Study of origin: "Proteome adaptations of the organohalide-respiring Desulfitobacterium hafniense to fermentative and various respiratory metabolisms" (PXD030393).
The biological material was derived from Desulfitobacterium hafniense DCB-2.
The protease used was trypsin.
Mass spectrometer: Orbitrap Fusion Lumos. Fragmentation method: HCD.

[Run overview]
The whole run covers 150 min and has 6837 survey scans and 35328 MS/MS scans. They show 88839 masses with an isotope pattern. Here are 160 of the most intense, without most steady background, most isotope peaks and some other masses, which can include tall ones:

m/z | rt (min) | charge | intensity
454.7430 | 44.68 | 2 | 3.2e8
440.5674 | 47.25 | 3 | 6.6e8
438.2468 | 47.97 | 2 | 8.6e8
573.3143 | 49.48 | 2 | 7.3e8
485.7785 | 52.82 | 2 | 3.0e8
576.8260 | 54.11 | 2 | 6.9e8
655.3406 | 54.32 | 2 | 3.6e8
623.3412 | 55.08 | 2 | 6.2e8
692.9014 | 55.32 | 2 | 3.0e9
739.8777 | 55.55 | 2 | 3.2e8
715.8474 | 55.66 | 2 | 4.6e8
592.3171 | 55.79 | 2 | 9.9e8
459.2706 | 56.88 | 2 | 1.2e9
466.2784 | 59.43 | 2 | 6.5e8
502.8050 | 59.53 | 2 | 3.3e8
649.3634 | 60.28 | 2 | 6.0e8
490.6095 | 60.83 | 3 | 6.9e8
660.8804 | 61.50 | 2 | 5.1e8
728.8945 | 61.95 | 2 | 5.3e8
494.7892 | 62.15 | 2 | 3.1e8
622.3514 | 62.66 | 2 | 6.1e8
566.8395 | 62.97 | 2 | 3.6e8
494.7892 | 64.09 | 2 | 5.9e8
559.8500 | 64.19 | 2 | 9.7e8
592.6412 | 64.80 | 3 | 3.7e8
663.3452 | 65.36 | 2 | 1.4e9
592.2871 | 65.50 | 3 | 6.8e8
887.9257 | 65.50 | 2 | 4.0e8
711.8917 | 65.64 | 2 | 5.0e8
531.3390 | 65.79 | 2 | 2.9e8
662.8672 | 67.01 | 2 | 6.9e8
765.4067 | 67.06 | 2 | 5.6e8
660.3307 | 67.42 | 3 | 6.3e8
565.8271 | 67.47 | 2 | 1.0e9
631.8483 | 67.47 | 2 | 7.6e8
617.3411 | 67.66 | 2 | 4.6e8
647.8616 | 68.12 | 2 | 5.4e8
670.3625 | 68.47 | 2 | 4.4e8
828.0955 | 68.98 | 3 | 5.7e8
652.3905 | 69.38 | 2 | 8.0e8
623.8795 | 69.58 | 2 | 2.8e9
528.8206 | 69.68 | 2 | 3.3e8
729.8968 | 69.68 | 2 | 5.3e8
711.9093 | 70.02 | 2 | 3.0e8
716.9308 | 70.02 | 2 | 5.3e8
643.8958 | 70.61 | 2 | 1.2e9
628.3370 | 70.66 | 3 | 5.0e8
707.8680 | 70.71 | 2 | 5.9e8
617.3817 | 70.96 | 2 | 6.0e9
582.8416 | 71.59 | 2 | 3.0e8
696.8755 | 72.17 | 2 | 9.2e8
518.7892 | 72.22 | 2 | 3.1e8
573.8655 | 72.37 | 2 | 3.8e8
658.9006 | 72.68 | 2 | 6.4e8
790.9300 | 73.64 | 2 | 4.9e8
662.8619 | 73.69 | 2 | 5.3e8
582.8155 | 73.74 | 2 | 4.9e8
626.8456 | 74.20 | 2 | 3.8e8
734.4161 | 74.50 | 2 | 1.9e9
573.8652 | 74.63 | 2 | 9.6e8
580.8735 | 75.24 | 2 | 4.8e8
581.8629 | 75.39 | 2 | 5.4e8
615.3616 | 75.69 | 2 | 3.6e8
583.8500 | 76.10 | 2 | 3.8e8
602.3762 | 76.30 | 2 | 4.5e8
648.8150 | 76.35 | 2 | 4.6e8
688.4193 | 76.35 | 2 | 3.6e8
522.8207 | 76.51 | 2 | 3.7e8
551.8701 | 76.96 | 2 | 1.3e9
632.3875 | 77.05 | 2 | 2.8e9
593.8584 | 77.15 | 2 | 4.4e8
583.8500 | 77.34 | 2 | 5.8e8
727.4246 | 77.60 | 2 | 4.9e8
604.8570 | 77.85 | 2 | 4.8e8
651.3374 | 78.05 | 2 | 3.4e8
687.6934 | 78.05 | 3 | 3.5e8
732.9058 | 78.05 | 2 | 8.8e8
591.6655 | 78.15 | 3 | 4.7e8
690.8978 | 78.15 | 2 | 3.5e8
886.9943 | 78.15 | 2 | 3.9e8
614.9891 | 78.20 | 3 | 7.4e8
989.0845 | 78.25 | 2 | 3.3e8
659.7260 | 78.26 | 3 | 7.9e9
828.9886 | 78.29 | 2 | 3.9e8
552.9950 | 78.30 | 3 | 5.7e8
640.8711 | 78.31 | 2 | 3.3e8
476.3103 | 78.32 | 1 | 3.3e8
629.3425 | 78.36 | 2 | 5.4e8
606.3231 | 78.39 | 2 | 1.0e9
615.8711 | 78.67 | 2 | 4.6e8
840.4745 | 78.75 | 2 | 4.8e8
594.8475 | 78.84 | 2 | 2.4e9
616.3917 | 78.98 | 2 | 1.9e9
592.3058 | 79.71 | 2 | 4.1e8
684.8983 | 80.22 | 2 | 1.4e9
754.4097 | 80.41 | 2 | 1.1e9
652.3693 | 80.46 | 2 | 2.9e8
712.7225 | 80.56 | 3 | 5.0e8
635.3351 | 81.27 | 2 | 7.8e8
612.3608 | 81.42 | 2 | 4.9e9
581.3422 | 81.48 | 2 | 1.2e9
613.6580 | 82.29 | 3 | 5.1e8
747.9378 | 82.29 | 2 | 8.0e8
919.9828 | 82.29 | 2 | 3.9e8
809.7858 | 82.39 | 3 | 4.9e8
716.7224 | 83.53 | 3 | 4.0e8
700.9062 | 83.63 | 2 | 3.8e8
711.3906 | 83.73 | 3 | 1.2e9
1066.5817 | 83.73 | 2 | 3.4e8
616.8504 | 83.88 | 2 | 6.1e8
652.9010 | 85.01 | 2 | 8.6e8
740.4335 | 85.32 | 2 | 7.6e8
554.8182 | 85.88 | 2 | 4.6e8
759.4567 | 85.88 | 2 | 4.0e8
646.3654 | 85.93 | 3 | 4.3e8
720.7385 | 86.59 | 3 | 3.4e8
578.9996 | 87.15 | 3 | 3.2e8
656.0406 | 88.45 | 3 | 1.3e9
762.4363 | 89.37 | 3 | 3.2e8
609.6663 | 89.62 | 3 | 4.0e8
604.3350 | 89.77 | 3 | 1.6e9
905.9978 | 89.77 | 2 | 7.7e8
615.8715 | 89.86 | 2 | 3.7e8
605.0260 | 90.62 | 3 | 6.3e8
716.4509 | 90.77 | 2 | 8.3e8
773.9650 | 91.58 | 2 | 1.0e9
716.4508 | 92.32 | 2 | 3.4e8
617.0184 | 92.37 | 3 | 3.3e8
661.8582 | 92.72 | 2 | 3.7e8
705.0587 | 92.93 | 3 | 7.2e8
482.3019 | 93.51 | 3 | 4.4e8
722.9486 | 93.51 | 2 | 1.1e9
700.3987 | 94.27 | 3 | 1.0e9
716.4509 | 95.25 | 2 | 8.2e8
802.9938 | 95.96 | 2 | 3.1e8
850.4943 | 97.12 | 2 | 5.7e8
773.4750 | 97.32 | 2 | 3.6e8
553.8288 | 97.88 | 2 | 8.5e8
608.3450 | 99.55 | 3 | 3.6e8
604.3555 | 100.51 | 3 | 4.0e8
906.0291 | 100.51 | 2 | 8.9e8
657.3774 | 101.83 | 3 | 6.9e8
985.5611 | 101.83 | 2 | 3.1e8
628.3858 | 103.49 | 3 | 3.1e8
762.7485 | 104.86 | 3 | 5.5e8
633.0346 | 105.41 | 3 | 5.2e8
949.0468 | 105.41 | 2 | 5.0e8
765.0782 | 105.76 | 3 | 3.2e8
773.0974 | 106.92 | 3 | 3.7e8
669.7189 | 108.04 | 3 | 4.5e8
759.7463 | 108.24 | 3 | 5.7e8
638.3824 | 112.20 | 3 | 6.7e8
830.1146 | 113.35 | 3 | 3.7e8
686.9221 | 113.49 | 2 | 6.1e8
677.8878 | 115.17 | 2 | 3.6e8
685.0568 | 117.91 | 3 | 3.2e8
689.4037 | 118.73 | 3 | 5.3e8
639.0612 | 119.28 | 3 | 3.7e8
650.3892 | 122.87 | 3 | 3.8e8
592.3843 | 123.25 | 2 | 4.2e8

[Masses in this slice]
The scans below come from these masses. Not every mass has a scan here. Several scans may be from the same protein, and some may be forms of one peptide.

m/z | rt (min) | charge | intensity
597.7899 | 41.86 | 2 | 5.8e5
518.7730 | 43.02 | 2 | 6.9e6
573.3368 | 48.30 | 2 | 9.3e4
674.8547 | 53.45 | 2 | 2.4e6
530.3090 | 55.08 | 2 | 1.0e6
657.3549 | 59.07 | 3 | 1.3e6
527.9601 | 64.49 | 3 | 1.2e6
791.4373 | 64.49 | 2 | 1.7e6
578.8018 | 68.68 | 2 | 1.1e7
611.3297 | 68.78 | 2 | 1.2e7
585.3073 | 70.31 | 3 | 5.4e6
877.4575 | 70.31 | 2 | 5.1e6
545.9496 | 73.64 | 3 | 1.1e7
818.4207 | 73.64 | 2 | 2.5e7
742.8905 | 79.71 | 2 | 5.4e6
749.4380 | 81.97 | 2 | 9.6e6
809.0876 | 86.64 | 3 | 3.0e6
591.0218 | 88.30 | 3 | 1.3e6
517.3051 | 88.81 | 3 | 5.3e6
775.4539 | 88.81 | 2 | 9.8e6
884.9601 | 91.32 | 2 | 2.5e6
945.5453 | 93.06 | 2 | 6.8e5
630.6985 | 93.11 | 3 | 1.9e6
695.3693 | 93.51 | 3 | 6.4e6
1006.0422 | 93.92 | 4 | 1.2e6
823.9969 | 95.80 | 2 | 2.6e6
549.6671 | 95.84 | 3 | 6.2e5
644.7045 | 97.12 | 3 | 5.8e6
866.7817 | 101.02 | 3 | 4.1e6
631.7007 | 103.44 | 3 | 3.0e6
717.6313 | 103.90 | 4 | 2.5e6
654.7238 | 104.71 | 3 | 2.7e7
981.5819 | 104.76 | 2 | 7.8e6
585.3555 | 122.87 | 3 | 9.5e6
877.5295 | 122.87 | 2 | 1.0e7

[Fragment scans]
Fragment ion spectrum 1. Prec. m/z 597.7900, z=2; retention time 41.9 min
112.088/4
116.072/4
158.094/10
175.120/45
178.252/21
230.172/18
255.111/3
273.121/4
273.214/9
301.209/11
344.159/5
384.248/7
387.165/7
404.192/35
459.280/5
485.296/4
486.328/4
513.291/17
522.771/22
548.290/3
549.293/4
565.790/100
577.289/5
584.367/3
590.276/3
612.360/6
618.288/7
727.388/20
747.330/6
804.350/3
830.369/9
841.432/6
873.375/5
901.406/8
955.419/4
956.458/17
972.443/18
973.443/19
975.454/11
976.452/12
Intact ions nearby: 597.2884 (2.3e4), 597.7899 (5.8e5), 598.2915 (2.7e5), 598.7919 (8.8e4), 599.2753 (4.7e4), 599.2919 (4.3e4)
Ion assignments: imm R-NH3 at 112.088, y1-NH3 at 158.094, y1 at 175.120, whole tag at 230.172, y2-NH3 at 273.121, a1 at 273.214, b1 at 301.209, b2-CH4SO at 384.248, y3-NH3 at 387.165, y3 at 404.192, b3-CH4SO at 513.291, a3 at 549.293, precursor-CH4SO++ at 565.790, b3 at 577.289, b4-CH4SO at 612.360, y5 at 618.288, b5-CH4SO at 727.388, y6 at 747.330, y7-CH4SO at 830.369, b6-CH4SO at 841.432, b7-CH4SO at 956.458
Possible identities:
#1 [+229.1629]-AM[+15.9949]EVDNDR: near certain
Source protein: 4-hydroxy-2-oxovalerate aldolase (Dhaf_1245, B8G187)

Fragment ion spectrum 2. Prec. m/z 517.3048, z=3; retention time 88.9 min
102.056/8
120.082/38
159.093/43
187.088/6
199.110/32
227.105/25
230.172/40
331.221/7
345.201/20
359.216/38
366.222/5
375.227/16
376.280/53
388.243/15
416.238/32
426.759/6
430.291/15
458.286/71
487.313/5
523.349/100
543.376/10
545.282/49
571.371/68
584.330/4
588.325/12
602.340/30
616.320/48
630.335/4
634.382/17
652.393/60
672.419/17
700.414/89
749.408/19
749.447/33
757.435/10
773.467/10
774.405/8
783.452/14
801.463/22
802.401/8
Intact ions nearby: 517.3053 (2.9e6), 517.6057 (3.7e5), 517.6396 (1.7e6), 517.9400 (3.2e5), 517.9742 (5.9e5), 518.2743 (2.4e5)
Ion assignments: imm E at 102.056, imm F at 120.082, int TP at 199.110, int PE at 227.105, whole tag at 230.172, a1 at 331.221, b1 at 359.216, y4-H2O++ at 366.222, y4++ at 375.227, y1 at 376.280, a2 at 430.291, b2 at 458.286, y2 at 523.349, a3 at 543.376, b3 at 571.371, y3-H2O at 634.382, y3 at 652.393, a4 at 672.419, b4 at 700.414, y4 at 749.447, a5 at 773.467, b5-H2O at 783.452, b5 at 801.463
Possible identities:
#1 [+229.1629]-EVLETPEFK[+229.1629]: near certain
Source protein: Cell divisionFtsK/SpoIIIE (Dhaf_2954, B8FYQ4)

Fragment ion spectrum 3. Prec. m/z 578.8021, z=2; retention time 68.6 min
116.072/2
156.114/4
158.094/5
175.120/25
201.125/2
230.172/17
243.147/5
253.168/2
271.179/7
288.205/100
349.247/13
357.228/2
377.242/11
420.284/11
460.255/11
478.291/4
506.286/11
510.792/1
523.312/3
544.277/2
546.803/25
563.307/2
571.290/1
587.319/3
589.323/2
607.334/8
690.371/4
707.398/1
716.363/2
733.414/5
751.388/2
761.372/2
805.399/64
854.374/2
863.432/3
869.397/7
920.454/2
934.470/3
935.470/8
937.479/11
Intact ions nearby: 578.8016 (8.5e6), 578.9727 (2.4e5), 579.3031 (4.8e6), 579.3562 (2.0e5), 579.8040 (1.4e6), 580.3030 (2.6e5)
Ion assignments: y1-NH3 at 158.094, y1 at 175.120, whole tag at 230.172, y2-NH3 at 271.179, y2 at 288.205, a1 at 349.247, b1 at 377.242, a2 at 478.291, b2 at 506.286, precursor-CH4SO++ at 546.803, y5-CH4SO at 587.319, b3-H2O at 589.323, b3 at 607.334, b4-CH4SO at 690.371, y6-CH4SO at 716.363, b5-CH4SO at 805.399, b5 at 869.397
Possible identities:
#1 [+229.1629]-FETM[+15.9949]DIR: near certain
Source protein: Extracellular solute-binding protein family 5 (Dhaf_0331, B8G0X9)

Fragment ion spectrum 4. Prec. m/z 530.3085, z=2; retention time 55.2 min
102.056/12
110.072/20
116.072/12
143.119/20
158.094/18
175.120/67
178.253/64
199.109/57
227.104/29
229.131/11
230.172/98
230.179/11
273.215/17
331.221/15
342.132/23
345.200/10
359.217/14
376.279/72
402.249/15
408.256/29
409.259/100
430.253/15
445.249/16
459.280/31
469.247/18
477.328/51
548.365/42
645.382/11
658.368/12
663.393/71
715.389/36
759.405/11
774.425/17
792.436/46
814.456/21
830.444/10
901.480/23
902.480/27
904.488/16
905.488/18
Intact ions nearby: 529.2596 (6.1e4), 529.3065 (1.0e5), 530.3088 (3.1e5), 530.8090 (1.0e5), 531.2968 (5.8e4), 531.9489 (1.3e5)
Ion assignments: imm E at 102.056, y1-NH3 at 158.094, y1 at 175.120, y2-NH3 at 229.131, whole tag at 230.172, a1 at 273.215, y4 at 402.249, b2 at 430.253, b4 at 658.368, b5 at 715.389, y7 at 759.405, b6 at 814.456
Possible identities:
#1 [+229.1629]-AEVEGVAR: very likely
Source protein: ATP-dependent helicase/deoxyribonuclease subunit B (addB, B8FXD8)

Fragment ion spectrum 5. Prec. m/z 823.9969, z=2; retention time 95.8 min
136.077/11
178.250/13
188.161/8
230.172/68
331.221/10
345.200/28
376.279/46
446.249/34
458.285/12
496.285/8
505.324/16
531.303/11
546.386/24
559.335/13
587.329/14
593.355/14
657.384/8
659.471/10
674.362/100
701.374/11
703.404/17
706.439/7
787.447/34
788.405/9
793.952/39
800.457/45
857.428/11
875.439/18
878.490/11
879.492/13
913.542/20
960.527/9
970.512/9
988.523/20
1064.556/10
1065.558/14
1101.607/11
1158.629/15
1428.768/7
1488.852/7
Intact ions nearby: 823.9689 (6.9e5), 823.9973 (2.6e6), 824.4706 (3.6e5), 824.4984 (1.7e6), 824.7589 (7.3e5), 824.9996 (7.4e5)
Ion assignments: whole tag at 230.172, b1 at 345.200, y1 at 376.279, b2 at 458.285, y3 at 546.386, a3 at 559.335, b3 at 587.329, y4 at 659.471, b4 at 701.374, b5 at 788.405, b6-H2O at 857.428, b6 at 875.439, a7 at 960.527, b7-H2O at 970.512, b7 at 988.523, b8 at 1101.607, b9 at 1158.629
Possible identities:
#1 [+229.1629]-DLENSSLLGIK[+229.1629]: near certain
Source protein: ATP-dependent helicase/deoxyribonuclease subunit B (addB, B8FXD8)

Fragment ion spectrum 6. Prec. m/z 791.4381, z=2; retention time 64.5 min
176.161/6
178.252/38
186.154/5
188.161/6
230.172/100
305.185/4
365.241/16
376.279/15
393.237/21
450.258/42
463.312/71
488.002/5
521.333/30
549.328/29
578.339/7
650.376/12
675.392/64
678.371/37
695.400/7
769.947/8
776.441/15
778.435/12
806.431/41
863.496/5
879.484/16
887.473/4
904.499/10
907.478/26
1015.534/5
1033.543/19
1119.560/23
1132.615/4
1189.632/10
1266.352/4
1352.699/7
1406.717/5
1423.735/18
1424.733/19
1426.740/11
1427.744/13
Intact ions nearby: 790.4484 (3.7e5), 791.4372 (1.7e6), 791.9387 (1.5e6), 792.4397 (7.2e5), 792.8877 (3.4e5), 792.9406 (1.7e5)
Ion assignments: whole tag at 230.172, a1 at 365.241, y1 at 376.279, b1 at 393.237, b2 at 450.258, y2 at 463.312, a3 at 521.333, b3 at 549.328, y3 at 578.339, a4 at 650.376, y4 at 675.392, b4 at 678.371, y5 at 776.441, a5 at 778.435, b5 at 806.431, a6 at 879.484, y6-NH3 at 887.473, y6 at 904.499, b6 at 907.478, y7-H2O at 1015.534, y7 at 1033.543, b8 at 1119.560, y8 at 1132.615, y9 at 1189.632
Possible identities:
#1 [+229.1629]-YGVEQTPDSK[+229.1629]: near certain
Source protein: Lipid II isoglutaminyl synthase (glutamine-hydrolyzing) subunit MurT (murT, B8G283)

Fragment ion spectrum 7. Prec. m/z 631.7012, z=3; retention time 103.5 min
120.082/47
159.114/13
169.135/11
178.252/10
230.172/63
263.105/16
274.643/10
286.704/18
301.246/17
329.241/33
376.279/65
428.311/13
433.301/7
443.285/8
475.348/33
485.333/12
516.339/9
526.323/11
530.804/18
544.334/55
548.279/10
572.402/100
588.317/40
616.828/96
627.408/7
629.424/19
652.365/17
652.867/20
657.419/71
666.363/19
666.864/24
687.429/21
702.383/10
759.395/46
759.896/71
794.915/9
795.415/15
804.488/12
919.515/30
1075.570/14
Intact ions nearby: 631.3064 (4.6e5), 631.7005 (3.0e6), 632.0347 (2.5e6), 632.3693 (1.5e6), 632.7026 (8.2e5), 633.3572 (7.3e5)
Ion assignments: imm F at 120.082, whole tag at 230.172, int FD at 263.105, y3++ at 286.704, a1 at 301.246, b1 at 329.241, y1 at 376.279, b3 at 443.285, y2 at 475.348, a4 at 516.339, b4-H2O at 526.323, b4 at 544.334, y3 at 572.402, a5 at 629.424, b5 at 657.419, y4 at 687.429, b6 at 804.488, b7 at 919.515, b9-H2O at 1075.570
Possible identities:
#1 [+229.1629]-VGGTIFDSSLDPVK[+229.1629]: near certain
Source protein: Extracellular solute-binding protein family 5 (Dhaf_0331, B8G0X9)

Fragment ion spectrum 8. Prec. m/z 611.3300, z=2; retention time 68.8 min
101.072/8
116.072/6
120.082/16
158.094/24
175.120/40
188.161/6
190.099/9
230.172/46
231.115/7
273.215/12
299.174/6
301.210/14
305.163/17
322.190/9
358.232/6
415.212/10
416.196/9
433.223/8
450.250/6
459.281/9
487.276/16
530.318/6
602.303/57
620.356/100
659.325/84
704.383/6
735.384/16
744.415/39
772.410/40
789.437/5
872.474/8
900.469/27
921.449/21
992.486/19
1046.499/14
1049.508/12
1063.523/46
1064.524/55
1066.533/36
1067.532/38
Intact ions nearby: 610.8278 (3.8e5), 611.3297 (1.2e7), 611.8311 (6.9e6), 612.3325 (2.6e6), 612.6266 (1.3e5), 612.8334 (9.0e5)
Ion assignments: imm Q at 101.072, imm F at 120.082, y1-NH3 at 158.094, y1 at 175.120, whole tag at 230.172, a1 at 273.215, int GIQ at 299.174, b1 at 301.210, y2-NH3 at 305.163, y2 at 322.190, b2 at 358.232, y3-NH3 at 433.223, y3 at 450.250, a3 at 459.281, b3 at 487.276, b4 at 602.303, y5 at 620.356, b5 at 659.325, y6 at 735.384, a6 at 744.415, b6 at 772.410, a7 at 872.474, b7 at 900.469, y8 at 921.449
Possible identities:
#1 [+229.1629]-AGEDGIQFR: near certain
Source protein: Lipid II isoglutaminyl synthase (glutamine-hydrolyzing) subunit MurT (murT, B8G283)

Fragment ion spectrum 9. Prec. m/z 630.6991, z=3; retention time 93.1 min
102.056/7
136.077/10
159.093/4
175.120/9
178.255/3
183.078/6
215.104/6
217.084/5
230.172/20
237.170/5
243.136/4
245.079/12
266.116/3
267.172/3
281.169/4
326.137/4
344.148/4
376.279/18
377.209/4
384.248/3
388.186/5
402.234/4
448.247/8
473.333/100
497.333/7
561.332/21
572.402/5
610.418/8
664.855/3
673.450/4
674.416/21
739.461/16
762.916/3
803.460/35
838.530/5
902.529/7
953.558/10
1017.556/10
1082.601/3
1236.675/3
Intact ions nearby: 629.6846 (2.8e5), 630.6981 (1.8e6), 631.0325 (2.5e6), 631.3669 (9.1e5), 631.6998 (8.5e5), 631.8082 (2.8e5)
Ion assignments: imm E at 102.056, int VD at 215.104, int DE-CO at 217.084, whole tag at 230.172, y2++ at 237.170, int LE at 243.136, int DE at 245.079, int EVD-H2O at 326.137, int EVD at 344.148, y1 at 376.279, b1 at 377.209, b2-CH4SO at 384.248, b2 at 448.247, y2 at 473.333, b3-CH4SO at 497.333, b3 at 561.332, y3 at 572.402, b4-CH4SO at 610.418, y4 at 673.450, b4 at 674.416, b5-CH4SO at 739.461, b5 at 803.460, b6-CH4SO at 838.530, b6 at 902.529, b7-CH4SO at 953.558, b7 at 1017.556, b8-CH4SO at 1082.601
Possible identities:
#1 [+229.1629]-M[+15.9949]ALLEVDEATVPK[+229.1629]: near certain
Source protein: Lipid II isoglutaminyl synthase (glutamine-hydrolyzing) subunit MurT (murT, B8G283)

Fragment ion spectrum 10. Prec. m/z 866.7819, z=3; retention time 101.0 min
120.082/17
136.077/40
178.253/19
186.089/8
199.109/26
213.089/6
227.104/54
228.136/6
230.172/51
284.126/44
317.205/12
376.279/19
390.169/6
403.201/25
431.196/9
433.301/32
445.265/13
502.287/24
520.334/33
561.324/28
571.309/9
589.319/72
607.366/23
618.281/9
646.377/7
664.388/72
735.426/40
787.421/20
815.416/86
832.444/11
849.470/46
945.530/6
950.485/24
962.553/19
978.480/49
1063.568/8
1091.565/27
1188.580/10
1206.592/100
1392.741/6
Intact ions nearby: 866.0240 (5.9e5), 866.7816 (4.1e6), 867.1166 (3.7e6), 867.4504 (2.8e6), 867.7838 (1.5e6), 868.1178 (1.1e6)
Ion assignments: imm F at 120.082, imm Y at 136.077, int QG at 186.089, int PE-CO at 199.109, int DP at 213.089, int PE at 227.104, int LN at 228.136, whole tag at 230.172, int PEG at 284.126, b1 at 317.205, y1 at 376.279, int PEY at 390.169, int PEGF at 431.196, y2 at 433.301, b2 at 445.265, b3 at 502.287, y3 at 520.334, a4 at 561.324, b4-H2O at 571.309, b4 at 589.319, y4 at 607.366, int PEYLD at 618.281, y5-H2O at 646.377, y5 at 664.388, y6 at 735.426, a6 at 787.421, b6 at 815.416, y7-NH3 at 832.444, y7 at 849.470, y8-NH3 at 945.530, a7 at 950.485, y8 at 962.553, b7 at 978.480, a8 at 1063.568, b8 at 1091.565, b9-H2O at 1188.580, b9 at 1206.592, y12 at 1392.741
Possible identities:
#1 [+229.1629]-SQGSPEYLDPEGFLNAGSSGK[+229.1629]: near certain
Source protein: Cell divisionFtsK/SpoIIIE (Dhaf_2954, B8FYQ4)

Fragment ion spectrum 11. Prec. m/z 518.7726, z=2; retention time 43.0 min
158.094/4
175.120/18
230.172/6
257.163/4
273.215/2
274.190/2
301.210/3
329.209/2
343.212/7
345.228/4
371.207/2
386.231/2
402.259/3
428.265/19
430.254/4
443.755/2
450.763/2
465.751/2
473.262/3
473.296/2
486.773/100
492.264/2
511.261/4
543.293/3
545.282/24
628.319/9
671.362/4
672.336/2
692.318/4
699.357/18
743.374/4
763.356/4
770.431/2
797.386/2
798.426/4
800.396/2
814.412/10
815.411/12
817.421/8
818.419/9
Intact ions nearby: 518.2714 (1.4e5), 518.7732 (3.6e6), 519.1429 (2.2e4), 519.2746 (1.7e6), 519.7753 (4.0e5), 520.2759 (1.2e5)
Ion assignments: y1-NH3 at 158.094, y1 at 175.120, whole tag at 230.172, y2-NH3 at 257.163, a1 at 273.215, y2 at 274.190, b1 at 301.210, y3 at 345.228, a2 at 402.259, y4-CH4SO at 428.265, b2 at 430.254, precursor-CH4SO++ at 486.773, y4 at 492.264, y5-CH4SO at 543.293, b3 at 545.282, b4-CH4SO at 628.319, y6-CH4SO at 672.336, b4 at 692.318, b5-CH4SO at 699.357, b5 at 763.356, b6-CH4SO at 798.426
Possible identities:
#1 [+229.1629]-AEDM[+15.9949]AVR: near certain
Source protein: Lipid II isoglutaminyl synthase (glutamine-hydrolyzing) subunit MurT (murT, B8G283)

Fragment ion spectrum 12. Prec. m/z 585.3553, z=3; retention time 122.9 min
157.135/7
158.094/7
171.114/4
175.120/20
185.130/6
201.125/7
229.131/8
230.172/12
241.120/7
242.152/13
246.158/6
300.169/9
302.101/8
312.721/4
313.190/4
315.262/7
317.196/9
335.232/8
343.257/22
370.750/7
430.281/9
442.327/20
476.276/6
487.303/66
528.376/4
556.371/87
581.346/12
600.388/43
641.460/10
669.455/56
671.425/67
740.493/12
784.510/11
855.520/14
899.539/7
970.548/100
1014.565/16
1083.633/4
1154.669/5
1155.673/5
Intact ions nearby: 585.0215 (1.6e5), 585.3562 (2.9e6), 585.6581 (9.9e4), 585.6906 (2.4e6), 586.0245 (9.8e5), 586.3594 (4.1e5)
Ion assignments: int LA-CO at 157.135, y1-NH3 at 158.094, int LG at 171.114, y1 at 175.120, int LA at 185.130, y2-NH3 at 229.131, whole tag at 230.172, int ALG at 242.152, y2 at 246.158, y3-NH3 at 300.169, int ADD at 302.101, int GLAA at 313.190, a1 at 315.262, y3 at 317.196, b1 at 343.257, y4 at 430.281, b2 at 442.327, y5 at 487.303, a3 at 528.376, b3 at 556.371, y6 at 600.388, a4 at 641.460, b4 at 669.455, y7 at 671.425, b5 at 740.493, y8 at 784.510, b6 at 855.520, y9 at 899.539, b7 at 970.548, y10 at 1014.565, b8 at 1083.633, b9 at 1154.669, b9 M+1 at 1155.673
Possible identities:
#1 [+229.1629]-IVNLADDIALGLAAR: near certain
Source protein: Cell divisionFtsK/SpoIIIE (Dhaf_2954, B8FYQ4)

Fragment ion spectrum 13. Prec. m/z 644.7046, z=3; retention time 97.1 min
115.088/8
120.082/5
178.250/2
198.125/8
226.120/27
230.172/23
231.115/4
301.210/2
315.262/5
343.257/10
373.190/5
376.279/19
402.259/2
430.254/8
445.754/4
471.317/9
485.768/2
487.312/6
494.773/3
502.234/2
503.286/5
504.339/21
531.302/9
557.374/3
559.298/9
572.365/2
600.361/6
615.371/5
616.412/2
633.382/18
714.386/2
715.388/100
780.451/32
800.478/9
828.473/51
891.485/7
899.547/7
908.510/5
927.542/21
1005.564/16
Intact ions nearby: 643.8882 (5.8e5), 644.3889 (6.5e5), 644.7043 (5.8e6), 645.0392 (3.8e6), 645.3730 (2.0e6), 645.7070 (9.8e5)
Ion assignments: imm F at 120.082, int PQ-CO at 198.125, int PQ at 226.120, whole tag at 230.172, a1 at 315.262, b1 at 343.257, int PQF at 373.190, y1 at 376.279, y5-H2O++ at 445.754, b2 at 471.317, y2-NH3 at 487.312, y6-NH3++ at 494.773, int PQFE at 502.234, y6++ at 503.286, y2 at 504.339, a3 at 572.365, b3 at 600.361, y3-H2O at 615.371, y3 at 633.382, b4 at 715.388, y4 at 780.451, a5 at 800.478, b5 at 828.473, y5-NH3 at 891.485, a6 at 899.547, y5 at 908.510, b6 at 927.542, y6 at 1005.564
Possible identities:
#1 [+229.1629]-IQEDLVPQFEQK[+229.1629]: near certain
Source protein: Cell divisionFtsK/SpoIIIE (Dhaf_2954, B8FYQ4)

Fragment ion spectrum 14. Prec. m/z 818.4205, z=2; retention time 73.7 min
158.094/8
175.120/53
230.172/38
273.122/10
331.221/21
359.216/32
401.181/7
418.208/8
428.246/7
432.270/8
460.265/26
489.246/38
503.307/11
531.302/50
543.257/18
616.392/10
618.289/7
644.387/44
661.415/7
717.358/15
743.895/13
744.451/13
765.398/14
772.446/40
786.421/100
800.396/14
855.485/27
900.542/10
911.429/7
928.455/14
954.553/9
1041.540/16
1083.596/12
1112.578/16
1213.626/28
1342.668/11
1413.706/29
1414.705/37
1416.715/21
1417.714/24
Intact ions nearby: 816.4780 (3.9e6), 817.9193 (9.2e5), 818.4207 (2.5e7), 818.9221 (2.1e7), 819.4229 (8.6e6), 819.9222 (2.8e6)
Ion assignments: y1-NH3 at 158.094, y1 at 175.120, whole tag at 230.172, y2-NH3 at 273.122, a1 at 331.221, b1 at 359.216, y4-NH3 at 401.181, y4 at 418.208, a2 at 432.270, b2 at 460.265, y5 at 489.246, a3 at 503.307, b3 at 531.302, a4 at 616.392, y6 at 618.289, b4 at 644.387, y7 at 717.358, a5 at 744.451, b5 at 772.446, precursor-CH4SO++ at 786.421, y8-CH4SO at 800.396, b6-CH4SO at 855.485, y9-CH4SO at 928.455, b7-CH4SO at 954.553, y10-CH4SO at 1041.540, b8-CH4SO at 1083.596, y11-CH4SO at 1112.578, y12-CH4SO at 1213.626
Possible identities:
#1 [+229.1629]-ETALQM[+15.9949]VEAGADR: near certain
Source protein: Deoxyribose-phosphate aldolase (deoC, B8FUK9)

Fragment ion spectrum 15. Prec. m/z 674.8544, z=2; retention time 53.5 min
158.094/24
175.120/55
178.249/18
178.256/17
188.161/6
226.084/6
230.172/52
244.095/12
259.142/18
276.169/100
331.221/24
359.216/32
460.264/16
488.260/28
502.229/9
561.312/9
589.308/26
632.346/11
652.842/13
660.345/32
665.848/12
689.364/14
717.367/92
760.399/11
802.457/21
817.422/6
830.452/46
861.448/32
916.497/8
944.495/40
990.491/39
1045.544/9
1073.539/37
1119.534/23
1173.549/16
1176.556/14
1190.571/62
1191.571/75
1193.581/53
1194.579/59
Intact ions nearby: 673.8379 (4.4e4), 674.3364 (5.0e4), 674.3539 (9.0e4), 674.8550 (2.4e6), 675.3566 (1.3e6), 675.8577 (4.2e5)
Ion assignments: y1-NH3 at 158.094, y1 at 175.120, int NE-H2O at 226.084, whole tag at 230.172, int NE at 244.095, y2-NH3 at 259.142, y2 at 276.169, a1 at 331.221, b1 at 359.216, a2 at 460.264, b2 at 488.260, y4-NH3 at 502.229, a3 at 561.312, b3 at 589.308, y5 at 632.346, b4 at 660.345, precursor-H2O++ at 665.848, y6 at 689.364, b5 at 717.367, y7 at 760.399, a6 at 802.457, b6 at 830.452, y8 at 861.448, a7 at 916.497, b7 at 944.495, y9 at 990.491, a8 at 1045.544, b8 at 1073.539
Possible identities:
#1 [+229.1629]-EETAGLNETR: near certain
Source protein: ATP-dependent helicase/deoxyribonuclease subunit B (addB, B8FXD8)

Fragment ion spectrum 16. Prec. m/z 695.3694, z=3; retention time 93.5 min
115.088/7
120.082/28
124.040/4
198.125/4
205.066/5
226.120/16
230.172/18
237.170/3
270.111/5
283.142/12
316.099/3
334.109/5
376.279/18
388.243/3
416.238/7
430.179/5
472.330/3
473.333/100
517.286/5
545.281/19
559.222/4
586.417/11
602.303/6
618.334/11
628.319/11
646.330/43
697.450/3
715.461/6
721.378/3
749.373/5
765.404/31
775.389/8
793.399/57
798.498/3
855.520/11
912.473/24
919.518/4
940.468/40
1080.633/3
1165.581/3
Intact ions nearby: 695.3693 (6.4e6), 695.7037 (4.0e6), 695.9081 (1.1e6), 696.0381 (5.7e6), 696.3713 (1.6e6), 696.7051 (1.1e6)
Ion assignments: imm F at 120.082, int PQ-CO at 198.125, int GM[+15.9949] at 205.066, int PQ at 226.120, whole tag at 230.172, y2++ at 237.170, int PQG at 283.142, int GM[+15.9949]E-H2O at 316.099, int GM[+15.9949]E at 334.109, y1 at 376.279, a2 at 388.243, b2 at 416.238, int PQGM[+15.9949] at 430.179, y2 at 473.333, a3 at 517.286, b3 at 545.281, int PQGM[+15.9949]E at 559.222, y3 at 586.417, a4 at 618.334, b4-H2O at 628.319, b4 at 646.330, y4-H2O at 697.450, y4 at 715.461, a5 at 765.404, b5-H2O at 775.389, b5 at 793.399, y5-CH4SO at 798.498, y6-CH4SO at 855.520, a6 at 912.473, y6 at 919.518, b6 at 940.468, y8-CH4SO at 1080.633, b8 at 1165.581
Possible identities:
#1 [+229.1629]-GEETFFPQGM[+15.9949]ELPK[+229.1629]: near certain
Source protein: Cell divisionFtsK/SpoIIIE (Dhaf_2954, B8FYQ4)

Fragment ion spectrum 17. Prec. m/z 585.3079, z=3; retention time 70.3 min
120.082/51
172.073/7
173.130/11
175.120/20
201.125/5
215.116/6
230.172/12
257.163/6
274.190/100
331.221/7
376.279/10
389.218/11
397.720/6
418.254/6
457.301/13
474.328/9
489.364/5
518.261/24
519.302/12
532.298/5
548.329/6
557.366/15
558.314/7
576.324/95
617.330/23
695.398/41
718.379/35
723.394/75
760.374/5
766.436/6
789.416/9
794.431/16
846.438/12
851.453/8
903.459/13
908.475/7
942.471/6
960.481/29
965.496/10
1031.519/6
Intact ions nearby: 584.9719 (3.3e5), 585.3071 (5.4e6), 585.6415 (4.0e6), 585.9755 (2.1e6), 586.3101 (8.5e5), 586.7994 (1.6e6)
Ion assignments: imm F at 120.082, int GGG at 172.073, int TV-CO at 173.130, y1 at 175.120, int TV at 201.125, whole tag at 230.172, y2-NH3 at 257.163, y2 at 274.190, b1 at 331.221, y3 at 389.218, b2 at 418.254, y4 at 518.261, b3 at 519.302, a4 at 548.329, b4-H2O at 558.314, b4 at 576.324, y5 at 617.330, a5 at 695.398, y6 at 718.379, b5 at 723.394, a6 at 766.436, y7 at 789.416, b6 at 794.431, y8 at 846.438, b7 at 851.453, y9 at 903.459, b8 at 908.475, y10-H2O at 942.471, y10 at 960.481, b9 at 965.496, y11 at 1031.519
Possible identities:
#1 [+229.1629]-TSTGFAGGGATVEDVR: near certain
Source protein: Deoxyribose-phosphate aldolase (deoC, B8FUK9)

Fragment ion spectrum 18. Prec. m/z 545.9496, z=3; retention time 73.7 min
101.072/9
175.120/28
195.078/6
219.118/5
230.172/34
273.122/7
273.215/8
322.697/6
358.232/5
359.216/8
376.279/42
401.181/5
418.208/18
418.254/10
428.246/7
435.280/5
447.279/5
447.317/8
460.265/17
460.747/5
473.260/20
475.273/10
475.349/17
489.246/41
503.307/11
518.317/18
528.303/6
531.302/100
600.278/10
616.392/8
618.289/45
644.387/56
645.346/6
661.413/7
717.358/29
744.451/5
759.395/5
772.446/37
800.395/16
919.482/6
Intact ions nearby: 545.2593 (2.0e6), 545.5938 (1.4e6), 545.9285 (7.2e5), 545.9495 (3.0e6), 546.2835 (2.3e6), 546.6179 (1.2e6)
Same neutral mass as scan 14, at another charge and at about the same time. The peaks in common include scan 14's b3, b4, b5, y1, y4, y5, y6 and y7.
Ion assignments: imm Q at 101.072, y1 at 175.120, whole tag at 230.172, y2-NH3 at 273.122, b1 at 359.216, y4-NH3 at 401.181, y4 at 418.208, b2 at 460.265, y5 at 489.246, a3 at 503.307, b3 at 531.302, y6-H2O at 600.278, a4 at 616.392, y6 at 618.289, b4 at 644.387, y7 at 717.358, a5 at 744.451, b5 at 772.446, y8-CH4SO at 800.395, b6 at 919.482
Possible identities:
#1 [+229.1629]-ETALQM[+15.9949]VEAGADR: near certain
Source protein: Deoxyribose-phosphate aldolase (deoC, B8FUK9)

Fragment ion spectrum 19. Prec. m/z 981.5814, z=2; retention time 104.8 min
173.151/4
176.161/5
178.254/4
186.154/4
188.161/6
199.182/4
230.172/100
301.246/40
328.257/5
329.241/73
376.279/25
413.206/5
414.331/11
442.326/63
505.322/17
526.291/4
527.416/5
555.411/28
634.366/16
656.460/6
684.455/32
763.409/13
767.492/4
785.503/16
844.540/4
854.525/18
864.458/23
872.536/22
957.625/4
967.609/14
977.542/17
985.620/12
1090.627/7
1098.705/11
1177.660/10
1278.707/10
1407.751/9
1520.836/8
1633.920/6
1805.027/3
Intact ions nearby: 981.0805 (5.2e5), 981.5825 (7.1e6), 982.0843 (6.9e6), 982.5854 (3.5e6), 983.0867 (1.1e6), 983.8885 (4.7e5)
Ion assignments: whole tag at 230.172, a1 at 301.246, b1 at 329.241, y1 at 376.279, a2 at 414.331, b2 at 442.326, y2 at 505.322, a3 at 527.416, b3 at 555.411, y3 at 634.366, a4 at 656.460, b4 at 684.455, y4 at 763.409, b5-H2O at 767.492, b5 at 785.503, a6 at 844.540, b6-H2O at 854.525, y5 at 864.458, b6 at 872.536, a7 at 957.625, b7-H2O at 967.609, y6 at 977.542, b7 at 985.620, y7 at 1090.627, b8 at 1098.705, y8 at 1177.660, y9 at 1278.707, y10 at 1407.751, y11 at 1520.836, y12 at 1633.920
Possible identities:
#1 [+229.1629]-VIIETSLLTEEEK[+229.1629]: near certain
Source protein: Deoxyribose-phosphate aldolase (deoC, B8FUK9)

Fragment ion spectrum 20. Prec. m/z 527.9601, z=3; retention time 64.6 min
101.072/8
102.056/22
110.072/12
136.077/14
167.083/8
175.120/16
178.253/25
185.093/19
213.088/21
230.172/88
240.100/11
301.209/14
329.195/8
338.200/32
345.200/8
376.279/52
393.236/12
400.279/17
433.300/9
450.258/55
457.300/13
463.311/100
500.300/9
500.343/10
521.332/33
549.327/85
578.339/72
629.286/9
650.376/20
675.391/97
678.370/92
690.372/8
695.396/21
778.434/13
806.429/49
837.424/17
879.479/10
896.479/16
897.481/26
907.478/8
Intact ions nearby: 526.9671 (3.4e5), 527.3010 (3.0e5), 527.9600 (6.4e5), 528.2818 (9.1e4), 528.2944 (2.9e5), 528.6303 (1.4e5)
Same neutral mass as scan 6, at another charge and at about the same time. Recurring here: scan 6's b3, b4, b5, b6, y1, y2, y3 and y4.
Ion assignments: imm Q at 101.072, imm E at 102.056, imm Y at 136.077, int PD-CO at 185.093, int PD at 213.088, whole tag at 230.172, y4-H2O++ at 329.195, y4++ at 338.200, y1 at 376.279, b1 at 393.236, b2 at 450.258, y2 at 463.311, a3 at 521.332, b3 at 549.327, y3 at 578.339, a4 at 650.376, y4 at 675.391, b4 at 678.370, a5 at 778.434, b5 at 806.429, a6 at 879.479, b6 at 907.478
Possible identities:
#1 [+229.1629]-YGVEQTPDSK[+229.1629]: near certain
Source protein: Lipid II isoglutaminyl synthase (glutamine-hydrolyzing) subunit MurT (murT, B8G283)

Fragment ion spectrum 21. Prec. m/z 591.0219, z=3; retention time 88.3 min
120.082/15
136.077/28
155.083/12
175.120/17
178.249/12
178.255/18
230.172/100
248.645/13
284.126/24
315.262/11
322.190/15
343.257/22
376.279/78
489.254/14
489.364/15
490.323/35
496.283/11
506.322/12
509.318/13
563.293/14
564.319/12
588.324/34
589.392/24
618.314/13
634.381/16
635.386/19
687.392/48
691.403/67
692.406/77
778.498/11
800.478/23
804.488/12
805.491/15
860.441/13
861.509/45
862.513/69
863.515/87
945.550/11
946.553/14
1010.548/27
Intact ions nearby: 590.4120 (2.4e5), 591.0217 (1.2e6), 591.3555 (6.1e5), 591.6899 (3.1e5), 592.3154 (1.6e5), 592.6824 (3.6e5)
Ion assignments: whole tag at 230.172, int PGE at 284.126, y1 at 376.279, b3 at 489.254, y2 at 490.323, b4 at 588.324, y3 at 589.392, b5 at 687.392, b6 at 800.478
Possible identities:
#1 [+229.1629]-GDSVVLPGEVVNK[+229.1629]: near certain
Source protein: Transcriptional regulator, Crp/Fnr family (Dhaf_0709, B8FVY7)

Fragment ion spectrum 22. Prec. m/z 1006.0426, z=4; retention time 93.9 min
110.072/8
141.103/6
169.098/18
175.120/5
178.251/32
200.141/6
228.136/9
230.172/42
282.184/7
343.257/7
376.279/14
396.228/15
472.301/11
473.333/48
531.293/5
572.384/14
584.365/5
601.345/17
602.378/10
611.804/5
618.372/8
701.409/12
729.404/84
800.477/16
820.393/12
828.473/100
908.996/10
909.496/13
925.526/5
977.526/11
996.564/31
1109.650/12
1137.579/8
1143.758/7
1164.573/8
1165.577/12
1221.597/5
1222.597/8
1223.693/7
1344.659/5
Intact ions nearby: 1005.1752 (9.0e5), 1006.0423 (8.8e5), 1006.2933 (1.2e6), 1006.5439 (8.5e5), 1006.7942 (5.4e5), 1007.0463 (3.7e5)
Ion assignments: imm H at 110.072, int PA-CO at 141.103, int PA at 169.098, int QV-CO at 200.141, int QV at 228.136, whole tag at 230.172, int PAI at 282.184, b1 at 343.257, y1 at 376.279, int QVPA at 396.228, b2 at 472.301, y2 at 473.333, y6++ at 572.384, y3-H2O at 584.365, b3 at 601.345, y3 at 602.378, a4 at 701.409, b4 at 729.404, a5 at 800.477, b5 at 828.473, y12++ at 908.996, y12++ M+1 at 909.496, b6 at 925.526, y13++ at 977.526, b7 at 996.564, b8 at 1109.650, y6 at 1143.758, b9 at 1223.693
Possible identities:
#1 [+229.1629]-IEEQVPAINLEGNAVNFHGENEEDK[+229.1629]AIEPK[+229.1629]: near certain
Source protein: Cell divisionFtsK/SpoIIIE (Dhaf_2954, B8FYQ4)

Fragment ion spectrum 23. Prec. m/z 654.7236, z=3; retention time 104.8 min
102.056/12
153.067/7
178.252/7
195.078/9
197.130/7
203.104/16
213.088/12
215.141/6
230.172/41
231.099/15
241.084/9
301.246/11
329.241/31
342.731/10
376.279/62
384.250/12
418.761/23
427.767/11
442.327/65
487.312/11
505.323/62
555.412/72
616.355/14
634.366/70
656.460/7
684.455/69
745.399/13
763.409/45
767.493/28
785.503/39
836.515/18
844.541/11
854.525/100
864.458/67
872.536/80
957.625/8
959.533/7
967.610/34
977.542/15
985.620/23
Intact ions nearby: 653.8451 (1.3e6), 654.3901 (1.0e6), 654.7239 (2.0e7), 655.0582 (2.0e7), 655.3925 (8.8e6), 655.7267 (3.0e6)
Same neutral mass as scan 19, in a different charge state and at about the same time. Shared peaks include that scan's b6, b7, y1, y2, y3, y4, y5 and y6.
Ion assignments: imm E at 102.056, int LT-H2O at 197.130, int ET-CO at 203.104, int ET-H2O at 213.088, int LT at 215.141, whole tag at 230.172, int ET at 231.099, a1 at 301.246, b1 at 329.241, y1 at 376.279, b2 at 442.327, y2-H2O at 487.312, y2 at 505.323, b3 at 555.412, y3-H2O at 616.355, y3 at 634.366, a4 at 656.460, b4 at 684.455, y4-H2O at 745.399, y4 at 763.409, b5-H2O at 767.493, b5 at 785.503, a6 at 844.541, b6-H2O at 854.525, y5 at 864.458, b6 at 872.536, a7 at 957.625, y6-H2O at 959.533, b7-H2O at 967.610, y6 at 977.542, b7 at 985.620
Possible identities:
#1 [+229.1629]-VIIETSLLTEEEK[+229.1629]: near certain
Source protein: Deoxyribose-phosphate aldolase (deoC, B8FUK9)

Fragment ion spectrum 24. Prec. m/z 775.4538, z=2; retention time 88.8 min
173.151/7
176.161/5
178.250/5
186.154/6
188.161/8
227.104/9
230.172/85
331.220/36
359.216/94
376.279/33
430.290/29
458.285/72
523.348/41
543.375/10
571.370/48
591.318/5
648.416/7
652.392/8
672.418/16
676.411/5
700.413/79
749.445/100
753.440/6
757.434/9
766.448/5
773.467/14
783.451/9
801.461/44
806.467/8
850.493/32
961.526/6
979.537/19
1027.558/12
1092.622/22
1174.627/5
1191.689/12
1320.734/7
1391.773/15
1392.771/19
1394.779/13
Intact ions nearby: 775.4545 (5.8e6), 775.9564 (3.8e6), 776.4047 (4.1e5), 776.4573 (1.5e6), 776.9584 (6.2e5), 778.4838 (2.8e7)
The same neutral mass as scan 2, at another charge and at about the same time. Shared peaks include that scan's b2, b3, b4, b5, y1, y2, y3 and y4.
Ion assignments: int PE at 227.104, whole tag at 230.172, a1 at 331.220, b1 at 359.216, y1 at 376.279, a2 at 430.290, b2 at 458.285, y2 at 523.348, a3 at 543.375, b3 at 571.370, y3 at 652.392, a4 at 672.418, b4 at 700.413, y4 at 749.445, precursor-H2O++ at 766.448, a5 at 773.467, b5-H2O at 783.451, b5 at 801.461, y5 at 850.493, y6-H2O at 961.526, y6 at 979.537, b7 at 1027.558, y7 at 1092.622, b8 at 1174.627, y8 at 1191.689
Possible identities:
#1 [+229.1629]-EVLETPEFK[+229.1629]: near certain
Source protein: Cell divisionFtsK/SpoIIIE (Dhaf_2954, B8FYQ4)

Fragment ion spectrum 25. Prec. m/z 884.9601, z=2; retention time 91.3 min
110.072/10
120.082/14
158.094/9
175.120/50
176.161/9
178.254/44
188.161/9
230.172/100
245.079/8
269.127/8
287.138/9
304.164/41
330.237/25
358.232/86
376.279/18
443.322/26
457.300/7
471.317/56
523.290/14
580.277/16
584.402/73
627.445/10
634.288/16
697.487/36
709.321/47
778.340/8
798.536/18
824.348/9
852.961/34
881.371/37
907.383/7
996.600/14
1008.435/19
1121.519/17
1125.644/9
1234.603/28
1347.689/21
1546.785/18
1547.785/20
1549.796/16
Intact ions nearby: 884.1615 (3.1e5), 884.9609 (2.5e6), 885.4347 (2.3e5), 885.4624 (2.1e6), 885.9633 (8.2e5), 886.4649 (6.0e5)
Ion assignments: imm F at 120.082, y1-NH3 at 158.094, y1 at 175.120, whole tag at 230.172, int DE at 245.079, y2-NH3 at 287.138, y2 at 304.164, a1 at 330.237, b1 at 358.232, a2 at 443.322, b2 at 471.317, y4 at 580.277, b3 at 584.402, b4 at 697.487, y5 at 709.321, b5 at 798.536, y6 at 824.348, precursor-CH4SO++ at 852.961, y7-CH4SO at 907.383, b7-CH4SO at 996.600, y8-CH4SO at 1008.435, y9-CH4SO at 1121.519, b8-CH4SO at 1125.644, y10-CH4SO at 1234.603, y11-CH4SO at 1347.689
Possible identities:
#1 [+229.1629]-QILLTM[+15.9949]DEFEER: near certain
Source protein: Cell divisionFtsK/SpoIIIE (Dhaf_2954, B8FYQ4)

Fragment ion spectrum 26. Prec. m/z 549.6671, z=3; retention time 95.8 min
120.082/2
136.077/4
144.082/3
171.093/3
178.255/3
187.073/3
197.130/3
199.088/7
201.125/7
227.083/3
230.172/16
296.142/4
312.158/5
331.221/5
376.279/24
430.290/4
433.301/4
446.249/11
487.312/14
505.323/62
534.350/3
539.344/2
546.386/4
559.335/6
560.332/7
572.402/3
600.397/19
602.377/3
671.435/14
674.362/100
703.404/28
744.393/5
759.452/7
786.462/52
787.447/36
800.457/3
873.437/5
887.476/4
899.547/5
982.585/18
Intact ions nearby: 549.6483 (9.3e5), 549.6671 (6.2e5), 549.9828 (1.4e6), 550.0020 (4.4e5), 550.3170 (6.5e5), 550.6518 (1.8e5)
Ion assignments: whole tag at 230.172, y1 at 376.279, b2 at 430.290, y3 at 546.386, a4 at 572.402, b4 at 600.397, b5 at 671.435, b6 at 786.462
Possible identities:
#1 [+229.1629]-VTLGADSIDAVK[+229.1629]: very likely
Source protein: Urocanate reductase (Dhaf_3960, B8FSI5)

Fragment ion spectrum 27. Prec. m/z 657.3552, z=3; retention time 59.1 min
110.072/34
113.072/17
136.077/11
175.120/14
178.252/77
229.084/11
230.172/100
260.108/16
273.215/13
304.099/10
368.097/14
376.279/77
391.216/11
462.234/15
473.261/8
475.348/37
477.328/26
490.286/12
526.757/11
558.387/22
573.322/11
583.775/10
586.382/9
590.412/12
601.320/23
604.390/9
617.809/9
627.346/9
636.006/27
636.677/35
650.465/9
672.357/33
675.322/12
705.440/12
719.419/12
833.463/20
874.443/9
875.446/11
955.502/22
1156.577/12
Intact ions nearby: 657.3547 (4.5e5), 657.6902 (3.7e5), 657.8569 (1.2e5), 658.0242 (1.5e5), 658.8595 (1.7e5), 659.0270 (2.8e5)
Ion assignments: imm H at 110.072, whole tag at 230.172, y1 at 376.279, b6++ at 462.234, b2 at 473.261, y2 at 477.328, b7++ at 526.757, a3 at 573.322, b8++ at 583.775, y3 at 590.412, b3 at 601.320, b4 at 672.357, y4 at 705.440
Possible identities:
#1 [+229.1629]-ENQAHNENVDLTK[+229.1629]: near certain
Source protein: Extracellular solute-binding protein family 5 (Dhaf_0331, B8G0X9)

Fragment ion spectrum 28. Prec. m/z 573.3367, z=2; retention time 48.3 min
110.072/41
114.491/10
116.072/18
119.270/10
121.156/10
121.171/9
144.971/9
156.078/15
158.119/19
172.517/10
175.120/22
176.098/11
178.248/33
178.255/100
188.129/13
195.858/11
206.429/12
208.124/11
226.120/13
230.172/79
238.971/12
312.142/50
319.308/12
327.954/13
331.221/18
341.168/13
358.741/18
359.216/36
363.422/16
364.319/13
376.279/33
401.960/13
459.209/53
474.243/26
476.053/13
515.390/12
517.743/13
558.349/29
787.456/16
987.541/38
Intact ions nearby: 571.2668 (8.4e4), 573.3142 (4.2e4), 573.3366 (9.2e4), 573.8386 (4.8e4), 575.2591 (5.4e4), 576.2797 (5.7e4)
Ion assignments: -
Possible identities: unidentified

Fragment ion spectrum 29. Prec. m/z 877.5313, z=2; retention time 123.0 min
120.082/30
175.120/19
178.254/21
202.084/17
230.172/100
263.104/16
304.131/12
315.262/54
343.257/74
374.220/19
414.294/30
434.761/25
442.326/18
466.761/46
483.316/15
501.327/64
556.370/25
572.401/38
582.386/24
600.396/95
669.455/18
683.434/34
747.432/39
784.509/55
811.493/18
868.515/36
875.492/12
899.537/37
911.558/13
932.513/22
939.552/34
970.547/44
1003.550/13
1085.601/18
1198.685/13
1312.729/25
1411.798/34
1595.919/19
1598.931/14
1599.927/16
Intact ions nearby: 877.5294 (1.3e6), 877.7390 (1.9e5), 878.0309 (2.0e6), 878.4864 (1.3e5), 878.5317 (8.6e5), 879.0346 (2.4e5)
Same neutral mass as scan 12, in a different charge state and at about the same time. Recurring here: scan 12's b1, b2, b3, b4, b7, y1, y8 and y9.
Ion assignments: y1 at 175.120, whole tag at 230.172, a1 at 315.262, b1 at 343.257, b2 at 442.326, b3 at 556.370, b4 at 669.455, y8 at 784.509, precursor-H2O++ at 868.515, y9 at 899.537, b7 at 970.547, y11 at 1085.601, y12 at 1198.685, y13 at 1312.729, y14 at 1411.798
Possible identities:
#1 [+229.1629]-IVNLADDIALGLAAR: near certain
Source protein: Cell divisionFtsK/SpoIIIE (Dhaf_2954, B8FYQ4)

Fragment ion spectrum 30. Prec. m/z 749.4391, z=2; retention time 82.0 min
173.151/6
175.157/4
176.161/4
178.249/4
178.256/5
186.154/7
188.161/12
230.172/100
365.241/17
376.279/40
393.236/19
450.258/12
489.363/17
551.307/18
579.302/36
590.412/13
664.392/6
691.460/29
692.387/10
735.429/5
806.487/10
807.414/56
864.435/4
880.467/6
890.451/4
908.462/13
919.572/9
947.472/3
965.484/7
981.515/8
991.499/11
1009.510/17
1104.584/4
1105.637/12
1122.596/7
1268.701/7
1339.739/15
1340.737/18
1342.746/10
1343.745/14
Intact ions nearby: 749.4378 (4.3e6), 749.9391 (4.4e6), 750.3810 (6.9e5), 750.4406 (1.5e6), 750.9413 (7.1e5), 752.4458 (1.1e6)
Ion assignments: whole tag at 230.172, a1 at 365.241, y1 at 376.279, b1 at 393.236, b2 at 450.258, y2 at 489.363, a3 at 551.307, b3 at 579.302, y3 at 590.412, a4 at 664.392, y4 at 691.460, b4 at 692.387, y5 at 806.487, b5 at 807.414, a6 at 880.467, b6-H2O at 890.451, b6 at 908.462, y6 at 919.572, a7 at 981.515, b7-H2O at 991.499, b7 at 1009.510, b8-H2O at 1104.584, y8 at 1105.637, b8 at 1122.596
Possible identities:
#1 [+229.1629]-YGELDTTIK[+229.1629]: near certain
Source protein: Lipid II isoglutaminyl synthase (glutamine-hydrolyzing) subunit MurT (murT, B8G283)

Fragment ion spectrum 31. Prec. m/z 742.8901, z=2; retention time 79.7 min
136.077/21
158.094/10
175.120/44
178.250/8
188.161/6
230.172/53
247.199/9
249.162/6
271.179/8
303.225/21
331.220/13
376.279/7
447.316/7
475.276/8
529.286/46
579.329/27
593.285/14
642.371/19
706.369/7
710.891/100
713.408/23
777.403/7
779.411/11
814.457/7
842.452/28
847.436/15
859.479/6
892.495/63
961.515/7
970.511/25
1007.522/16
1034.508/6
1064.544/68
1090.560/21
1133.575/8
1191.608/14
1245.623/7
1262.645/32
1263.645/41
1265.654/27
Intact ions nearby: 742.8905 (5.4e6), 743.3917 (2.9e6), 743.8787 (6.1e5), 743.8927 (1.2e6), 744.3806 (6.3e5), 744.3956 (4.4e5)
Ion assignments: imm Y at 136.077, y1-NH3 at 158.094, y1 at 175.120, whole tag at 230.172, y2-NH3 at 271.179, a1 at 303.225, b1 at 331.220, b3-CH4SO at 529.286, y4 at 579.329, b3 at 593.285, b4-CH4SO at 642.371, b4 at 706.369, precursor-CH4SO++ at 710.891, b5-CH4SO at 713.408, b5 at 777.403, y6 at 779.411, b6-CH4SO at 842.452, y7 at 892.495, b7-CH4SO at 970.511, y8 at 1007.522, b7 at 1034.508, y9-CH4SO at 1090.560, b8-CH4SO at 1133.575
Possible identities:
#1 [+229.1629]-TM[+15.9949]DIAEQYLR: near certain
Source protein: 4-hydroxy-2-oxovalerate aldolase (Dhaf_1245, B8G187)

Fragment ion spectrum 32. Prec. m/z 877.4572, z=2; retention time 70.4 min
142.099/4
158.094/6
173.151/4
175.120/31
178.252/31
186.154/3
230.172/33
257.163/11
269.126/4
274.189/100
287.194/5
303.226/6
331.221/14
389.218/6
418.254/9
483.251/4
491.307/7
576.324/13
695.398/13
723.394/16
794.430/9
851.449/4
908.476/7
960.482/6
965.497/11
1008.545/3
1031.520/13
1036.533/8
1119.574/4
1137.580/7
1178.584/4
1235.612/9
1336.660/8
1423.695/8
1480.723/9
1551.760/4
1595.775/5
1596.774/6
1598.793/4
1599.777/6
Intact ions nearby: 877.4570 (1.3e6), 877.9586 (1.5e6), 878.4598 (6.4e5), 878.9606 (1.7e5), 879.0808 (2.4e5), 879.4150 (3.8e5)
The same neutral mass as scan 17, at another charge and at about the same time. The peaks in common include scan 17's b7, b8, b9, y1, y2, y3, y10 and y11.
Ion assignments: y1-NH3 at 158.094, y1 at 175.120, whole tag at 230.172, y2-NH3 at 257.163, y2 at 274.189, a1 at 303.226, b1 at 331.221, y3 at 389.218, b2 at 418.254, a3 at 491.307, b4 at 576.324, a5 at 695.398, b5 at 723.394, b6 at 794.430, b7 at 851.449, b8 at 908.476, y10 at 960.482, b9 at 965.497, a10 at 1008.545, y11 at 1031.520, b10 at 1036.533, b11-H2O at 1119.574, b11 at 1137.580, y12 at 1178.584, y13 at 1235.612, y14 at 1336.660, y15 at 1423.695, b14 at 1480.723
Possible identities:
#1 [+229.1629]-TSTGFAGGGATVEDVR: near certain
Source protein: Deoxyribose-phosphate aldolase (deoC, B8FUK9)

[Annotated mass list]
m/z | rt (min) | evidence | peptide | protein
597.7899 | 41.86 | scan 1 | [+229.1629]-AM[+15.9949]EVDNDR | Dhaf_1245
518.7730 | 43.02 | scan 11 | [+229.1629]-AEDM[+15.9949]AVR | murT
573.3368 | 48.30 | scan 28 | unknown | -
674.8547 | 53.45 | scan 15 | [+229.1629]-EETAGLNETR | addB
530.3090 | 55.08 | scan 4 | [+229.1629]-AEVEGVAR | addB
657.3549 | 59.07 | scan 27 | [+229.1629]-ENQAHNENVDLTK[+229.1629] | Extracellular solute-binding protein family 5 (B8G0X9)
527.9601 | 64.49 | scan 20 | [+229.1629]-YGVEQTPDSK[+229.1629] | murT
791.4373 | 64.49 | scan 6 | [+229.1629]-YGVEQTPDSK[+229.1629] | murT
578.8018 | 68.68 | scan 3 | [+229.1629]-FETM[+15.9949]DIR | Extracellular solute-binding protein family 5 (B8G0X9)
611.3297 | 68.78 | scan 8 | [+229.1629]-AGEDGIQFR | murT
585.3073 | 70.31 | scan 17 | [+229.1629]-TSTGFAGGGATVEDVR | deoC
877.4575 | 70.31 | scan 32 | [+229.1629]-TSTGFAGGGATVEDVR | deoC
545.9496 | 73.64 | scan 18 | [+229.1629]-ETALQM[+15.9949]VEAGADR | deoC
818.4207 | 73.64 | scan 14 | [+229.1629]-ETALQM[+15.9949]VEAGADR | deoC
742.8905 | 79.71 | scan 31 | [+229.1629]-TM[+15.9949]DIAEQYLR | Dhaf_1245
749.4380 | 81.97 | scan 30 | [+229.1629]-YGELDTTIK[+229.1629] | murT
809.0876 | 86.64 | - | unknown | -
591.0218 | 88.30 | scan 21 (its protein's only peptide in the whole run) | [+229.1629]-GDSVVLPGEVVNK[+229.1629] | Transcriptional regulator, Crp/Fnr family (B8FVY7) (rests on one peptide)
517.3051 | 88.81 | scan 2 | [+229.1629]-EVLETPEFK[+229.1629] | Cell divisionFtsK/SpoIIIE (B8FYQ4)
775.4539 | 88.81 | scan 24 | [+229.1629]-EVLETPEFK[+229.1629] | Cell divisionFtsK/SpoIIIE (B8FYQ4)
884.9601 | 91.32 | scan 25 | [+229.1629]-QILLTM[+15.9949]DEFEER | Cell divisionFtsK/SpoIIIE (B8FYQ4)
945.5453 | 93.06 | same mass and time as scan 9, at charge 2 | [+229.1629]-M[+15.9949]ALLEVDEATVPK[+229.1629] | murT
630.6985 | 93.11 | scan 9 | [+229.1629]-M[+15.9949]ALLEVDEATVPK[+229.1629] | murT
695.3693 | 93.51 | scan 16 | [+229.1629]-GEETFFPQGM[+15.9949]ELPK[+229.1629] | Cell divisionFtsK/SpoIIIE (B8FYQ4)
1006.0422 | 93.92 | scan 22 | [+229.1629]-IEEQVPAINLEGNAVNFHGENEEDK[+229.1629]AIEPK[+229.1629] | Cell divisionFtsK/SpoIIIE (B8FYQ4)
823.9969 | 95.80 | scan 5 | [+229.1629]-DLENSSLLGIK[+229.1629] | addB
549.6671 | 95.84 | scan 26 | [+229.1629]-VTLGADSIDAVK[+229.1629] | Urocanate reductase (B8FSI5)
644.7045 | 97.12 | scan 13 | [+229.1629]-IQEDLVPQFEQK[+229.1629] | Cell divisionFtsK/SpoIIIE (B8FYQ4)
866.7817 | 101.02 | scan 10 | [+229.1629]-SQGSPEYLDPEGFLNAGSSGK[+229.1629] | Cell divisionFtsK/SpoIIIE (B8FYQ4)
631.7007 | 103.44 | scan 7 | [+229.1629]-VGGTIFDSSLDPVK[+229.1629] | Extracellular solute-binding protein family 5 (B8G0X9)
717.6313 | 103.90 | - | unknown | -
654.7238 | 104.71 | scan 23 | [+229.1629]-VIIETSLLTEEEK[+229.1629] | deoC
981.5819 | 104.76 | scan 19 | [+229.1629]-VIIETSLLTEEEK[+229.1629] | deoC
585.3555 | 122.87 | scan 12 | [+229.1629]-IVNLADDIALGLAAR | Cell divisionFtsK/SpoIIIE (B8FYQ4)
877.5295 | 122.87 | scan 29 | [+229.1629]-IVNLADDIALGLAAR | Cell divisionFtsK/SpoIIIE (B8FYQ4)

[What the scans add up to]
- Scans 1 and 31: 2 peptides of 4-hydroxy-2-oxovalerate aldolase (Dhaf_1245, B8G187). These scans cover residues 253-262 and 268-275 of its 333 residues.
- Scans 2, 10, 12, 13, 16, 22, 24, 25 and 29: 7 peptides of Cell divisionFtsK/SpoIIIE (Dhaf_2954, B8FYQ4). These scans cover residues 105-118, 342-383, 460-474, 504-512, 778-798 and 861-872 of its 874 residues.
- Scans 3, 7 and 27: 3 peptides of Extracellular solute-binding protein family 5 (Dhaf_0331, B8G0X9). These scans cover residues 49-62, 132-144 and 267-273 of its 542 residues.
- Scans 4, 5 and 15: 3 peptides of ATP-dependent helicase/deoxyribonuclease subunit B (addB, B8FXD8). These scans cover residues 322-329, 452-461 and 1061-1071 of its 1218 residues.
- Scans 6, 8, 9, 11, 20 and 30: 5 peptides of Lipid II isoglutaminyl synthase (glutamine-hydrolyzing) subunit MurT (murT, B8G283). These scans cover residues 123-135, 158-166, 200-209, 261-269 and 399-405 of its 476 residues.
- Scans 14, 17, 18, 19, 23 and 32: 3 peptides of Deoxyribose-phosphate aldolase (deoC, B8FUK9). These scans cover residues 128-140, 157-172 and 194-206 of its 218 residues.